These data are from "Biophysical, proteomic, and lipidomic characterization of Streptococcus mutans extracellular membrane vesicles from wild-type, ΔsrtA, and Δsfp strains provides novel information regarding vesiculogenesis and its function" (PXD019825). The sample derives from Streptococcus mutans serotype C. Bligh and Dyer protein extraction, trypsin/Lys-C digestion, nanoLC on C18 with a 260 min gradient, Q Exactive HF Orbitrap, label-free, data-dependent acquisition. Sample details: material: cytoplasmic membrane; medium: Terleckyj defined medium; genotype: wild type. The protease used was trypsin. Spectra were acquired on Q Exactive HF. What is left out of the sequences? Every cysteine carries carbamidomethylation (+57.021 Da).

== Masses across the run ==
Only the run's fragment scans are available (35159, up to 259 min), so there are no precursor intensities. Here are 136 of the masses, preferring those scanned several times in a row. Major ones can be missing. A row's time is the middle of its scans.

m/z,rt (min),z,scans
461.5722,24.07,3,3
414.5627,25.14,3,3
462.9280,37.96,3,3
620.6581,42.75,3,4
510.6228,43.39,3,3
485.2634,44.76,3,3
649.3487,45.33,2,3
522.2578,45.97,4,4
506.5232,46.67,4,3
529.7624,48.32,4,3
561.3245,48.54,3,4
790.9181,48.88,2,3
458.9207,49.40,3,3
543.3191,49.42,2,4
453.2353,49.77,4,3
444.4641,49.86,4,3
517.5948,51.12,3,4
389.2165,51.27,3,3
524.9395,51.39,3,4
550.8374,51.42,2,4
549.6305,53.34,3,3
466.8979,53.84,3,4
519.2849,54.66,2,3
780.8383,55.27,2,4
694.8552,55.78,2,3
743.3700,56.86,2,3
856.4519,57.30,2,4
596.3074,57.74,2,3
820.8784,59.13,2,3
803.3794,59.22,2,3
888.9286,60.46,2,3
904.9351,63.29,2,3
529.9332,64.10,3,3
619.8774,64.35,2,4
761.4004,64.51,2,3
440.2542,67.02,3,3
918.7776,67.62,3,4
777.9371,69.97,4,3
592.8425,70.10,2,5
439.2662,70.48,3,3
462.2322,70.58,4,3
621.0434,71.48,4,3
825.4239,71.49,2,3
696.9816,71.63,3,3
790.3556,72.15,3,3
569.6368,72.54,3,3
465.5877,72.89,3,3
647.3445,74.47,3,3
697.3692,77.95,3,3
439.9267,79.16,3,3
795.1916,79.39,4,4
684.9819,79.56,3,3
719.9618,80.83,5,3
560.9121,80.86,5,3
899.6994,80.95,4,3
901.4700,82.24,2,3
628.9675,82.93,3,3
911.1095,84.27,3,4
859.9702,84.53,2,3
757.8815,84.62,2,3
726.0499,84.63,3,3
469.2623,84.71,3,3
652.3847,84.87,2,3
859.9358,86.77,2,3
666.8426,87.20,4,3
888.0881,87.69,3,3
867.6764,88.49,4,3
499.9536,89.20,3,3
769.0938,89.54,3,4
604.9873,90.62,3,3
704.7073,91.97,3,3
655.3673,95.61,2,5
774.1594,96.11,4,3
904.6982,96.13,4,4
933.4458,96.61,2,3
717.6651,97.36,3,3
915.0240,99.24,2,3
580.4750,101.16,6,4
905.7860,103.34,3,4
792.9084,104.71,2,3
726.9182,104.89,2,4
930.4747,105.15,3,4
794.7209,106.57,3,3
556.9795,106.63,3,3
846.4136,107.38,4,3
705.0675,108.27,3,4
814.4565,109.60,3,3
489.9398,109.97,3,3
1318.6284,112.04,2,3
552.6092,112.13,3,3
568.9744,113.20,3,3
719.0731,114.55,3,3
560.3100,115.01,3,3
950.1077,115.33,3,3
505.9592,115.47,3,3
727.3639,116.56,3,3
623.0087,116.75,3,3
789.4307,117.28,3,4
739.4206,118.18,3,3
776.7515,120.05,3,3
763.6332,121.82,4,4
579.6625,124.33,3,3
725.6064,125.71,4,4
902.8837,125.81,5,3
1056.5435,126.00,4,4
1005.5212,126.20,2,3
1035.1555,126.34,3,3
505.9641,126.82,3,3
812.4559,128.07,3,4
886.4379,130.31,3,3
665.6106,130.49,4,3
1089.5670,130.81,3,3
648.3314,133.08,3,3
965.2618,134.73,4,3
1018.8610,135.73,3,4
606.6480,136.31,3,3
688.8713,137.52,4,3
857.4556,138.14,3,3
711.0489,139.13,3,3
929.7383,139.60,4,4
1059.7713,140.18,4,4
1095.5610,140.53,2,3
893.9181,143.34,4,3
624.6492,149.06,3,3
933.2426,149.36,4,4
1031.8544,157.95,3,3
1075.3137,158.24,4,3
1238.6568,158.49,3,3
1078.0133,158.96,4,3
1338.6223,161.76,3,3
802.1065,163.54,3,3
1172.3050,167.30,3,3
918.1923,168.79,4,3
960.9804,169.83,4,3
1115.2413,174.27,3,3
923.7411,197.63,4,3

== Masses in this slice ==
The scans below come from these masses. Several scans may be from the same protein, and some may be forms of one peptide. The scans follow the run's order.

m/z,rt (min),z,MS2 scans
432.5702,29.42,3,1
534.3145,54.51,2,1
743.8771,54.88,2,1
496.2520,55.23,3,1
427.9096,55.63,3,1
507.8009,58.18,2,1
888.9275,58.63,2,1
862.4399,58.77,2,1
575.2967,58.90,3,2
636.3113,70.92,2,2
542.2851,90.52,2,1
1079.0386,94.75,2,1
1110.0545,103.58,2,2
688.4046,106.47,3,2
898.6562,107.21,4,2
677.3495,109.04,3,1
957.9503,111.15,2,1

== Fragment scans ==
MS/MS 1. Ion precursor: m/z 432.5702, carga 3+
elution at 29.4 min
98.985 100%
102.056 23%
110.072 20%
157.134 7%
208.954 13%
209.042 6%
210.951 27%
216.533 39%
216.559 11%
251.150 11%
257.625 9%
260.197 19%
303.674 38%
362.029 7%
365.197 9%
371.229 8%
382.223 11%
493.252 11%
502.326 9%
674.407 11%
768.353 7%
Ions assigned:
- 260.197: y2
- 502.326: y4
- 674.407: y6
- 251.150: b2
- 365.197: b3
- 493.252: b4
- 371.229: y3-H2O
- 102.056: E immonium
- 110.072: H immonium
Peptide: HLNQETAIEIK
Probability: 99%

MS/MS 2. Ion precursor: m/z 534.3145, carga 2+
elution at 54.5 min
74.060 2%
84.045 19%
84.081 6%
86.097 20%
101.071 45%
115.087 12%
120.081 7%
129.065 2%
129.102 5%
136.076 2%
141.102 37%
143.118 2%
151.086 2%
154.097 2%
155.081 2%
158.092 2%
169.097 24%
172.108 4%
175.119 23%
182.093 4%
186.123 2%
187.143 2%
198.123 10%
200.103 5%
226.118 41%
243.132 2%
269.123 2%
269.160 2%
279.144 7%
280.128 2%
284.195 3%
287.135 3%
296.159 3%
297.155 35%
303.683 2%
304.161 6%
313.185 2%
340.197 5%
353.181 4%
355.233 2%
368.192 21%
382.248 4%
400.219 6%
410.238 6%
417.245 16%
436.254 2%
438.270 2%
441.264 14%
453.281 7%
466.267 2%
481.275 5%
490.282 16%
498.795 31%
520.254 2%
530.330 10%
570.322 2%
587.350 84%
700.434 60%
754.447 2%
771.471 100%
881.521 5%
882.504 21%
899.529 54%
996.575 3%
Ions assigned:
- 175.119: y1
- 304.161: y2
- 417.245: y3
- 530.330: y4
- 587.350: y5
- 700.434: y6
- 771.471: y7
- 899.529: y8
- 996.575: y9
- 498.795: y9++
- 169.097: b2
- 297.155: b3
- 368.192: b4
- 481.275: b5
- 158.092: y1-NH3
- 287.135: y2-NH3
- 400.219: y3-NH3
- 570.322: y5-NH3
- 754.447: y7-NH3
- 881.521: y8-H2O
- 882.504: y8-NH3
- 441.264: y8-H2O++
- 490.282: y9-NH3++
- 151.086: b2-H2O
- 279.144: b3-H2O
- 280.128: b3-NH3
- 141.102: a2
- 269.160: a3
- 340.197: a4
- 453.281: a5
- 172.108: internal QA-CO
- 198.123: internal PQ-CO
- 200.103: internal QA
- 226.118: internal PQ
- 243.132: internal LE
- 284.195: internal LGI
- 313.185: internal QAL
- 355.233: internal ALGI
- 410.238: internal PQAL
- 84.045: E-H2O immonium
- 86.097: L/I immonium
- 101.071: Q immonium
Peptide: APQALGILER
Probability: 99%

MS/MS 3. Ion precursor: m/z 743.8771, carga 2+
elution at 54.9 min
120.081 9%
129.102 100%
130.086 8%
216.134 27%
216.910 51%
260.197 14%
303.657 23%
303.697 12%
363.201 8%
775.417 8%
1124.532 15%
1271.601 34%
Ions assigned:
- 260.197: y2
- 775.417: y7
- 1124.532: y10
- 1271.601: y11
- 216.134: b2
- 363.201: b3
- 129.102: y1-H2O
- 130.086: y1-NH3
- 120.081: F immonium
Peptide: SKFGYELDATDLK
Probability: 90%

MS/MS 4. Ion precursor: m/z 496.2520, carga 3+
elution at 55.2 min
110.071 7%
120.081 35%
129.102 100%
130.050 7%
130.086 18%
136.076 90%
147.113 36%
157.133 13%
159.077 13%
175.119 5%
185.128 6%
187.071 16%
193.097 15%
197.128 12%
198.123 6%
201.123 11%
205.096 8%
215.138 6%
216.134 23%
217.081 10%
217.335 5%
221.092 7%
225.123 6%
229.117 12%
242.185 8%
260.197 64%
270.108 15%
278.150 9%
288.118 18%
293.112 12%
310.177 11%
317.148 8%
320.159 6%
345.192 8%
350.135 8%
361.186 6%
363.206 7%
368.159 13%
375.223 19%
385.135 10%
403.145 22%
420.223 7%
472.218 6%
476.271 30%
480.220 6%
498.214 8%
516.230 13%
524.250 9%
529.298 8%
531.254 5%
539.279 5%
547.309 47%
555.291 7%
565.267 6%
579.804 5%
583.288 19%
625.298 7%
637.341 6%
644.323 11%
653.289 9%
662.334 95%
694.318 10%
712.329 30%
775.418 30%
The same neutral mass as scan 3, at another charge and at about the same time. Shared peaks include that scan's b2, b3, y2 and y7.
Ions assigned:
- 147.113: y1
- 260.197: y2
- 375.223: y3
- 476.271: y4
- 547.309: y5
- 662.334: y6
- 775.418: y7
- 216.134: b2
- 363.206: b3
- 420.223: b4
- 583.288: b5
- 712.329: b6
- 129.102: y1-H2O
- 130.086: y1-NH3
- 242.185: y2-H2O
- 529.298: y5-H2O
- 644.323: y6-H2O
- 198.123: b2-H2O
- 345.192: b3-H2O
- 694.318: b6-H2O
- 555.291: a5
- 159.077: internal DA-CO
- 187.071: internal DA
- 193.097: internal GY-CO
- 201.123: internal LD-CO
- 205.096: internal FG
- 217.081: internal TD
- 221.092: internal GY
- 229.117: internal LD
- 270.108: internal DAT-H2O
- 288.118: internal DAT
- 293.112: internal YE
- 350.135: internal GYE
- 368.159: internal FGY
- 403.145: internal DATD
- 120.081: F immonium
- 136.076: Y immonium
Peptide: SKFGYELDATDLK
Probability: 99%

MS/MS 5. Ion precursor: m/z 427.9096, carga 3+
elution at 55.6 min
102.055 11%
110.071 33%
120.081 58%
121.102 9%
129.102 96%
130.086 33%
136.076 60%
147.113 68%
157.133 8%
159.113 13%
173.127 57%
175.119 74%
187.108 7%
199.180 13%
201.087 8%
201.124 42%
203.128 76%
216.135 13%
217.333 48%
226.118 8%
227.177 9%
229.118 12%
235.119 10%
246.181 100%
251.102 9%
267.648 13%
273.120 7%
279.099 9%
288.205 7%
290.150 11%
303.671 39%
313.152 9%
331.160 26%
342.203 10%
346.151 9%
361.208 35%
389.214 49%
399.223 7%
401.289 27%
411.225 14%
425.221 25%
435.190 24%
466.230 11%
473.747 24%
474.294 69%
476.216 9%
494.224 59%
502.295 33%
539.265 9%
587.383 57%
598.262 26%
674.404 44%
Ions assigned:
- 147.113: y1
- 246.181: y2
- 361.208: y3
- 474.294: y4
- 587.383: y5
- 674.404: y6
- 216.135: b2
- 331.160: b3
- 494.224: b4
- 129.102: y1-H2O
- 130.086: y1-NH3
- 313.152: b3-H2O
- 476.216: b4-H2O
- 466.230: a4
- 342.203: internal IID
- 136.076: Y immonium
Peptide: SKDYISIIDVK via the M+1 peak
Probability: 99%

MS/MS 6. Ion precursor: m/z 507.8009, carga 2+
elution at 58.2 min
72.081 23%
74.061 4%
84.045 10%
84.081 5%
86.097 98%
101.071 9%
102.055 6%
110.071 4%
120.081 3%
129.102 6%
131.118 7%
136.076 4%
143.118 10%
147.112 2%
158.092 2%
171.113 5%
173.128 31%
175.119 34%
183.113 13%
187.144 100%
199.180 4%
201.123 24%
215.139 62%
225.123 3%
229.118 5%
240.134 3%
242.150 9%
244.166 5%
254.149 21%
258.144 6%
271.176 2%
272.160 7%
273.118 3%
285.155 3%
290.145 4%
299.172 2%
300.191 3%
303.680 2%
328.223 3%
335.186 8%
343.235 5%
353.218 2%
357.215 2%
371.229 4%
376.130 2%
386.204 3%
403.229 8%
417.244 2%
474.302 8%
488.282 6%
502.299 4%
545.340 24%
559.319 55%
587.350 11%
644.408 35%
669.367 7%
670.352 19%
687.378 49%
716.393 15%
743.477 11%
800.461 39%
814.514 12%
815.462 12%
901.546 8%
Ions assigned:
- 175.119: y1
- 290.145: y2
- 403.229: y3
- 502.299: y4
- 559.319: y5
- 687.378: y6
- 800.461: y7
- 215.139: b2
- 328.223: b3
- 158.092: y1-NH3
- 273.118: y2-NH3
- 386.204: y3-NH3
- 669.367: y6-H2O
- 670.352: y6-NH3
- 335.186: y6-H2O++
- 74.061: a1
- 187.144: a2
- 229.118: internal LD
- 242.150: internal IQ
- 285.155: internal QGV
- 299.172: internal IQG
- 72.081: V immonium
- 84.045: Q-NH3 immonium
- 86.097: L/I immonium
- 101.071: Q immonium
Peptide: TLIQGVLDR
Probability: 99%
Looks chimeric with: LSAVVASVLR (2+), giving b2 201.123, b3 272.160, b4 371.229, y4 474.302, y5 545.340, y6 644.408, y7 743.477, y8 814.514, y9 901.546

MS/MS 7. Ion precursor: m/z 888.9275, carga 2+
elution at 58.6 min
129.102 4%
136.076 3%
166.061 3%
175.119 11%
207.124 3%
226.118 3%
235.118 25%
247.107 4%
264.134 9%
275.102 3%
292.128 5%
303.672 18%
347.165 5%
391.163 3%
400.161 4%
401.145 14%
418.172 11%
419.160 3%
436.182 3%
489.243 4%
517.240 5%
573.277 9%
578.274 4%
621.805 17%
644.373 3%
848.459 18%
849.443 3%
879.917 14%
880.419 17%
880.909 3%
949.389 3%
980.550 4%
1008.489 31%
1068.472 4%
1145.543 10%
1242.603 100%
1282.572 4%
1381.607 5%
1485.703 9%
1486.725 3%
Ions assigned:
- 175.119: y1
- 644.373: y6
- 848.459: y8
- 1008.489: y9
- 1145.543: y10
- 573.277: y10++
- 1242.603: y11
- 621.805: y11++
- 292.128: b2
- 436.182: b4
- 275.102: b2-NH3
- 418.172: b4-H2O
- 419.160: b4-NH3
- 517.240: b5-H2O
- 264.134: a2
- 879.917: precursor-H2O++
- 880.419: precursor-NH3++
- 207.124: internal PH-CO
- 235.118: internal PH
- 136.076: Y immonium
Peptide: QYGSVPHCGFGLGLER
Probability: 99%

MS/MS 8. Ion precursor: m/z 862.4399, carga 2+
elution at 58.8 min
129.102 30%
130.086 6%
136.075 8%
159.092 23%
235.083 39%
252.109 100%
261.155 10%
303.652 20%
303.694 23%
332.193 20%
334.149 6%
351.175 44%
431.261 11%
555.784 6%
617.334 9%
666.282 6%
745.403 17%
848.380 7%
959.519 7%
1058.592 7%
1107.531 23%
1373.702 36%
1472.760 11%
Ions assigned:
- 261.155: y2
- 332.193: y3
- 431.261: y4
- 617.334: y5
- 745.403: y7
- 959.519: y9
- 1058.592: y10
- 1373.702: y13
- 1472.760: y14
- 252.109: b2
- 351.175: b3
- 666.282: b6
- 1107.531: b11
- 129.102: y1-H2O
- 130.086: y1-NH3
- 235.083: b2-NH3
- 334.149: b3-NH3
- 848.380: b8-H2O
- 159.092: W immonium
Peptide: NHVGEEVTIGAWVANK
Probability: 99%

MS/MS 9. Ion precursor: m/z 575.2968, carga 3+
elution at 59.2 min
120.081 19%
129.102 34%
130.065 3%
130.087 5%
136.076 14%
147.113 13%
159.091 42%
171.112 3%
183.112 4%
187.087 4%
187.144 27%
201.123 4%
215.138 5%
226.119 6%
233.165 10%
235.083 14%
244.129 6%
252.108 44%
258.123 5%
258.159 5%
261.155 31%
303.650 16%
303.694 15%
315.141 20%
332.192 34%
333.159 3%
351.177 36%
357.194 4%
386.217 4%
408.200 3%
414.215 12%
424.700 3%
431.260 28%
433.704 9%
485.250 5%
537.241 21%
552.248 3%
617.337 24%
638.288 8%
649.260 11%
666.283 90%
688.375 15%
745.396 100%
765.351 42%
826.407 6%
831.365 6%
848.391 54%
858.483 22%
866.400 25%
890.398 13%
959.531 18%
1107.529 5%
The same neutral mass as scan 8, at another charge and at about the same time. Recurring here: scan 8's b3, b6, y2, y3, y4, y5, y7 and y9.
Ions assigned:
- 147.113: y1
- 261.155: y2
- 332.192: y3
- 431.260: y4
- 617.337: y5
- 688.375: y6
- 745.396: y7
- 858.483: y8
- 959.531: y9
- 252.108: b2
- 351.177: b3
- 408.200: b4
- 537.241: b5
- 666.283: b6
- 765.351: b7
- 866.400: b8
- 433.704: b8++
- 129.102: y1-H2O
- 130.087: y1-NH3
- 244.129: y2-NH3
- 235.083: b2-NH3
- 649.260: b6-NH3
- 848.391: b8-H2O
- 424.700: b8-H2O++
- 638.288: a6
- 171.112: internal IG
- 183.112: internal VT-H2O
- 187.144: internal TI-CO
- 201.123: internal VT
- 215.138: internal TI
- 258.123: internal AW
- 357.194: internal AWV
- 414.215: internal GAWV
- 159.091: W immonium
Peptide: NHVGEEVTIGAWVANK
Probability: 99%

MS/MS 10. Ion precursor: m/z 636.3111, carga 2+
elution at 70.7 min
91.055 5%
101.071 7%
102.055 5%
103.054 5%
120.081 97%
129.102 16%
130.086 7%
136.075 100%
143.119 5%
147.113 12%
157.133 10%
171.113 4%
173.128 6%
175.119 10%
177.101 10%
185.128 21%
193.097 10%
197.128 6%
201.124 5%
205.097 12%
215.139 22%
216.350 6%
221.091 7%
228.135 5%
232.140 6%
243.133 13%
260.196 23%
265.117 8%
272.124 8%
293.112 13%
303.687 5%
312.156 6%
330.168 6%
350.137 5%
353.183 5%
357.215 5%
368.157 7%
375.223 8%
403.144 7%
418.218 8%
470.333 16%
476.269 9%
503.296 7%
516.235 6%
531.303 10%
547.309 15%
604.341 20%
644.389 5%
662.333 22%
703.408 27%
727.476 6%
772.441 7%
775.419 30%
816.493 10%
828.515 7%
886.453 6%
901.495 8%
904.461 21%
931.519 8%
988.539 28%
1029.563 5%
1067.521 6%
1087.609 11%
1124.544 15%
Compared with scan 4, the neutral mass is about 215.13 Da lighter. Shared peaks include that scan's y1, y2, y3, y4, y5, y6 and y7. Moved by the same mass: that scan's b4 to 205.097 (b2 here), b5 to 368.157 (b3 here).
Ions assigned:
- 147.113: y1
- 260.196: y2
- 375.223: y3
- 476.269: y4
- 547.309: y5
- 662.333: y6
- 775.419: y7
- 904.461: y8
- 1067.521: y9
- 1124.544: y10
- 205.097: b2
- 368.157: b3
- 129.102: y1-H2O
- 130.086: y1-NH3
- 357.215: y3-H2O
- 886.453: y8-H2O
- 177.101: a2
- 193.097: internal GY-CO
- 215.139: internal EL-CO
- 221.091: internal GY
- 243.133: internal EL
- 265.117: internal YE-CO
- 293.112: internal YE
- 312.156: internal TDL-H2O
- 330.168: internal TDL
- 403.144: internal DATD
- 102.055: E immonium
- 120.081: F immonium
- 136.075: Y immonium
Peptide: FGYELDATDLK
Probability: 99%
Looks chimeric with: LAVGDIVTGTVAR (2+), giving y1 175.119, b2 185.128, y5 503.296, y6 604.341, y7 703.408, y8 816.493, y9 931.519, y10 988.539, y11 1087.609

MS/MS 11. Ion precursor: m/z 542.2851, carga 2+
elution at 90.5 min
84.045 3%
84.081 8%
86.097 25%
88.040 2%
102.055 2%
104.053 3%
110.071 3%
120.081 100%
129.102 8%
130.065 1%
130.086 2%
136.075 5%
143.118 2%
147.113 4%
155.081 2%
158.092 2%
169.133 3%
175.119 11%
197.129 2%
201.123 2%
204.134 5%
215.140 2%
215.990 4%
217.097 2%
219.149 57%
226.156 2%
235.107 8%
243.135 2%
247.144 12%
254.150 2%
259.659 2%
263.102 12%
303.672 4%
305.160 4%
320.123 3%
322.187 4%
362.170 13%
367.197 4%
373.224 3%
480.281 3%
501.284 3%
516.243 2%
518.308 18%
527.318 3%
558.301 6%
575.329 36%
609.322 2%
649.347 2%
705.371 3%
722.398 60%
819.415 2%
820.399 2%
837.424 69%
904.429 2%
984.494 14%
Ions assigned:
- 175.119: y1
- 322.187: y2
- 518.308: y4
- 259.659: y4++
- 575.329: y5
- 722.398: y6
- 837.424: y7
- 984.494: y8
- 247.144: b2
- 362.170: b3
- 158.092: y1-NH3
- 305.160: y2-NH3
- 501.284: y4-NH3
- 558.301: y5-NH3
- 705.371: y6-NH3
- 819.415: y7-H2O
- 820.399: y7-NH3
- 219.149: a2
- 155.081: internal GP
- 169.133: internal PV-CO
- 197.129: internal PV
- 235.107: internal FD-CO
- 254.150: internal GPV
- 263.102: internal FD
- 320.123: internal DFG
- 88.040: D immonium
- 120.081: F immonium
Peptide: VFDFGPVFR
Probability: 99%

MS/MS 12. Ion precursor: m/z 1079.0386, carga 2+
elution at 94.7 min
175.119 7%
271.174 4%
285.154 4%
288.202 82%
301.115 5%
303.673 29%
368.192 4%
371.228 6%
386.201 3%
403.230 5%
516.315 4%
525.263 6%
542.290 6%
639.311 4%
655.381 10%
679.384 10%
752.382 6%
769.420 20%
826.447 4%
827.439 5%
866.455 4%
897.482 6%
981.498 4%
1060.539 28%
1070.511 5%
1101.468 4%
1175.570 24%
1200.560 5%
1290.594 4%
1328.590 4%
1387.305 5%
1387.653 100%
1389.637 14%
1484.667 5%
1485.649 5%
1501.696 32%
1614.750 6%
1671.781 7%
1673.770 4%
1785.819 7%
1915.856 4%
Ions assigned:
- 175.119: y1
- 288.202: y2
- 403.230: y3
- 516.315: y4
- 679.384: y5
- 826.447: y6
- 897.482: y7
- 1060.539: y8
- 1175.570: y9
- 1290.594: y10
- 1387.653: y11
- 1501.696: y12
- 1671.781: y14
- 1785.819: y15
- 371.228: b3
- 542.290: b5
- 655.381: b6
- 769.420: b7
- 981.498: b9
- 271.174: y2-NH3
- 386.201: y3-NH3
- 1484.667: y12-NH3
- 525.263: b5-NH3
- 752.382: b7-NH3
- 285.154: internal NGL
- 301.115: internal ENG
Peptide: IKENGLNPDDYAFYLDLR via the M+1 peak
Probability: 99%

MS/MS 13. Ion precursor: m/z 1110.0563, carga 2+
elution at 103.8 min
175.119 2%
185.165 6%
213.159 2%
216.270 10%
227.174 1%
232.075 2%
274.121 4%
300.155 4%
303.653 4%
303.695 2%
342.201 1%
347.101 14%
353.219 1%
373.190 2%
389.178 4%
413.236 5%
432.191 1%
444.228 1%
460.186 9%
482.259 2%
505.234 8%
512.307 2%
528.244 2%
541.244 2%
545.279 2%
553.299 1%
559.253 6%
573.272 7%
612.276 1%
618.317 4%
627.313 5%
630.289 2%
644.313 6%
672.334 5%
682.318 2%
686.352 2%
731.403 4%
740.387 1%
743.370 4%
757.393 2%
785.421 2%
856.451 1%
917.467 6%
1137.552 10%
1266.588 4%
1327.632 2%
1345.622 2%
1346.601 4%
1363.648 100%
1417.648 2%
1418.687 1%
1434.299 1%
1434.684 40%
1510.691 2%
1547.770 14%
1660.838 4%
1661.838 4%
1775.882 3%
Ions assigned:
- 175.119: y1
- 505.234: y5
- 618.317: y6
- 731.403: y7
- 917.467: y9
- 1137.552: y11
- 1266.588: y12
- 1363.648: y13
- 682.318: y13++
- 1434.684: y14
- 1547.770: y15
- 1660.838: y16
- 1775.882: y17
- 213.159: b2
- 373.190: b3
- 444.228: b4
- 559.253: b5
- 672.334: b6
- 785.421: b7
- 856.451: b8
- 1345.622: y13-H2O
- 1346.601: y13-NH3
- 1417.648: y14-NH3
- 541.244: b5-H2O
- 185.165: a2
- 227.174: internal LL
- 232.075: internal CA
- 274.121: internal LC
- 300.155: internal ADL
- 342.201: internal DLL
- 347.101: internal CAD
- 413.236: internal ADLL
- 460.186: internal LCAD
- 1661.838: y16 M+1
Peptide: VLCADLLAPEGYGEIIGGSER
Probability: 99%

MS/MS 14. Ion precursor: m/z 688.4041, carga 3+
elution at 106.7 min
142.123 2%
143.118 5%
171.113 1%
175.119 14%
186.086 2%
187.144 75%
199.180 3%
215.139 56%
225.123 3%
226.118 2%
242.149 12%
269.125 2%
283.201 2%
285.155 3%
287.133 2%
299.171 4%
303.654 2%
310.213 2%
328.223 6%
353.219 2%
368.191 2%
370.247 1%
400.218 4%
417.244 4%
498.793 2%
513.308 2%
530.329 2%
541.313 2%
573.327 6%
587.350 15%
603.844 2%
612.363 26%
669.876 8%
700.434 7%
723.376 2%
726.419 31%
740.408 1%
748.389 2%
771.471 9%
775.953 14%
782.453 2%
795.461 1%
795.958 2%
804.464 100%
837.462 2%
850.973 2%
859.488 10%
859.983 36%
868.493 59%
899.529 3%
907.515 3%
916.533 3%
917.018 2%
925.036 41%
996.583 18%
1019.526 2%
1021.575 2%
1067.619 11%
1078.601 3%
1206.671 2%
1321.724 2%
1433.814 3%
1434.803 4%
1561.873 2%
Against scan 2, the neutral mass is about 995.58 Da heavier. Recurring here: scan 2's y1, y3, y4, y5, y6, y7 and y8.
Ions assigned:
- 175.119: y1
- 417.244: y3
- 530.329: y4
- 587.350: y5
- 700.434: y6
- 771.471: y7
- 899.529: y8
- 669.876: y12++
- 726.419: y13++
- 775.953: y14++
- 804.464: y15++
- 868.493: y16++
- 925.036: y17++
- 215.139: b2
- 328.223: b3
- 513.308: b5
- 996.583: b9
- 498.793: b9++
- 1067.619: b10
- 287.133: y2-NH3
- 400.218: y3-NH3
- 603.844: y11-NH3++
- 1321.724: y12-NH3
- 1433.814: y13-H2O
- 1434.803: y13-NH3
- 795.461: y15-H2O++
- 795.958: y15-NH3++
- 859.488: y16-H2O++
- 859.983: y16-NH3++
- 310.213: b3-H2O
- 187.144: a2
- 143.118: internal LG-CO
- 171.113: internal LG
- 186.086: internal QG
- 226.118: internal PQ
- 242.149: internal IQ
- 285.155: internal QGV
- 299.171: internal IQG
- 368.191: internal APQA
Peptide: TLIQGVLDRAPQALGILER
Probability: 99%

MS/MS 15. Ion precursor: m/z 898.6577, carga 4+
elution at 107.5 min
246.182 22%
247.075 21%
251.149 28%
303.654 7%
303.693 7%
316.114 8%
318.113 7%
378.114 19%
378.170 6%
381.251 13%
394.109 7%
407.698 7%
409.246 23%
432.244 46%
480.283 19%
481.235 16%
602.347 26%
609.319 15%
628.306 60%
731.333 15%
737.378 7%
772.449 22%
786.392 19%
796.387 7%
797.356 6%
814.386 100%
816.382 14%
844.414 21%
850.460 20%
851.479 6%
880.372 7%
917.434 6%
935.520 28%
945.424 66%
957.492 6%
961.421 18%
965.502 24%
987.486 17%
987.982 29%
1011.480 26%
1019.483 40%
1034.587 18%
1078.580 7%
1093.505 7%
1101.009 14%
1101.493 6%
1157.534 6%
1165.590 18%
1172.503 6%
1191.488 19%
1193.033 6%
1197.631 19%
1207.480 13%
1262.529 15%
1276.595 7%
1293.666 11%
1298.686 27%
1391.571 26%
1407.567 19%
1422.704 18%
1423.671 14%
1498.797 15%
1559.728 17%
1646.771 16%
Ions assigned:
- 246.182: y2
- 409.246: y3
- 480.283: y4
- 609.319: y5
- 737.378: y6
- 850.460: y7
- 965.502: y8
- 1078.580: y9
- 1165.590: y10
- 1293.666: y11
- 1422.704: y12
- 1646.771: y14
- 1019.483: y17++
- 1101.009: y18++
- 251.149: b2
- 481.235: b4
- 628.306: b5
- 814.386: b6
- 407.698: b6++
- 945.424: b7
- 1191.488: b9
- 1262.529: b10
- 1391.571: b11
- 987.486: y17-CH4SO++
- 796.387: b6-H2O
- 786.392: a6
- 917.434: a7
- 247.075: internal MD
- 316.114: internal DAE
- 318.113: internal MDA
- 378.114: internal MMD
- 987.982: y17-CH4SO++ M+1
Peptide: HLTEFWMMDAEYPFM(ox)SHEQSLDLQEAYVK
Probability: 90%

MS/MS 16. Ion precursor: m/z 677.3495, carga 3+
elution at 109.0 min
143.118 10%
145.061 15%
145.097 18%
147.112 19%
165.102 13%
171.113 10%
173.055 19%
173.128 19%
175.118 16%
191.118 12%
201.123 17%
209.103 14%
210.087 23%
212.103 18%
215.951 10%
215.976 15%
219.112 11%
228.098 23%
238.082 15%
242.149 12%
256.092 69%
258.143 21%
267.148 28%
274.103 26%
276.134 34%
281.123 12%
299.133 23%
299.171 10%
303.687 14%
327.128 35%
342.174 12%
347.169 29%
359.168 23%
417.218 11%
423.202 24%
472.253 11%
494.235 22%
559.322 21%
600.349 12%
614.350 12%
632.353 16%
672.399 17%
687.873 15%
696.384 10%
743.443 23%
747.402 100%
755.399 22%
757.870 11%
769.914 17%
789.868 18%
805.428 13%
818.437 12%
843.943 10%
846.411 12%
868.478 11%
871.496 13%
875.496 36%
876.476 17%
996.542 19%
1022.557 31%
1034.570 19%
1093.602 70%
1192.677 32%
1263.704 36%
Ions assigned:
- 147.112: y1
- 747.402: y6
- 875.496: y7
- 1022.557: y8
- 1093.602: y9
- 1192.677: y10
- 1263.704: y11
- 632.353: y11++
- 696.384: y12++
- 769.914: y13++
- 173.055: b2
- 274.103: b3
- 258.143: y2-H2O
- 687.873: y12-NH3++
- 256.092: b3-H2O
- 327.128: b4-H2O
- 145.061: a2
- 143.118: internal AV-CO
- 171.113: internal AV
- 191.118: internal AF-CO
- 212.103: internal PN
- 219.112: internal AF
- 242.149: internal AVA
- 276.134: internal FQ
- 299.171: internal QAV
- 347.169: internal FQA
- 359.168: internal PNF
- 423.202: internal FFQ
- 472.253: internal PNFI
- 494.235: internal AFFQ
Peptide: DGTAFFQAVAFKPNFIEK
Probability: 99%

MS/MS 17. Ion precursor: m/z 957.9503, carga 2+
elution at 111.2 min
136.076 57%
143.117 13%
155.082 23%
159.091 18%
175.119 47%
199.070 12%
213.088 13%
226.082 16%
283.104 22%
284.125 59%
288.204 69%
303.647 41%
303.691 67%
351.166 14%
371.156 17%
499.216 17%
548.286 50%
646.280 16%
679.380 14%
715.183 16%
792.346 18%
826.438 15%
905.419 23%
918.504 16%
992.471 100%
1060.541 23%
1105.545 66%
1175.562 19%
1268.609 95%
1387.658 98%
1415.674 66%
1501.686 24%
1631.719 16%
Ions assigned:
- 175.119: y1
- 288.204: y2
- 679.380: y5
- 826.438: y6
- 1060.541: y8
- 1175.562: y9
- 1387.658: y11
- 1501.686: y12
- 226.082: b2-H2O
- 283.104: b3-H2O
- 136.076: Y immonium
Peptide: ENGLNPDDYAFYLDLR
Probability: 99%

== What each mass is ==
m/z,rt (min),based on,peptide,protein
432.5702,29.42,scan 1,HLNQETAIEIK,asnS
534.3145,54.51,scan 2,APQALGILER,asnS
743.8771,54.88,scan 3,SKFGYELDATDLK,asnS
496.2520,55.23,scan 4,SKFGYELDATDLK,asnS
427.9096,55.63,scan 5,SKDYISIIDVK via the M+1 peak,asnS
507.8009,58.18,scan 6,TLIQGVLDR,asnS
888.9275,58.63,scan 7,QYGSVPHCGFGLGLER,asnS
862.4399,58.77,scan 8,NHVGEEVTIGAWVANK,asnS
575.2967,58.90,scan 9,NHVGEEVTIGAWVANK,asnS
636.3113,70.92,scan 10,FGYELDATDLK,asnS
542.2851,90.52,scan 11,VFDFGPVFR,asnS
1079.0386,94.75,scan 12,IKENGLNPDDYAFYLDLR via the M+1 peak,asnS
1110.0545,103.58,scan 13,VLCADLLAPEGYGEIIGGSER,asnS
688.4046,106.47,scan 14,TLIQGVLDRAPQALGILER,asnS
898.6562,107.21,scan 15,HLTEFWMMDAEYPFM(ox)SHEQSLDLQEAYVK,asnS
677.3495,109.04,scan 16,DGTAFFQAVAFKPNFIEK,asnS
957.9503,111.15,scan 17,ENGLNPDDYAFYLDLR,asnS

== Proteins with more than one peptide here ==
- Scans 1, 2, 3, 4, 5, 6, 7, 8, 9, 10, 11, 12, 13, 14, 15, 16 and 17: 15 peptides of Asparagine--tRNA ligase (asnS, Q8DTM2). These scans cover residues 2-28, 41-58, 73-83, 92-104, 209-217, 226-273, 358-378 and 389-422 of its 448 residues.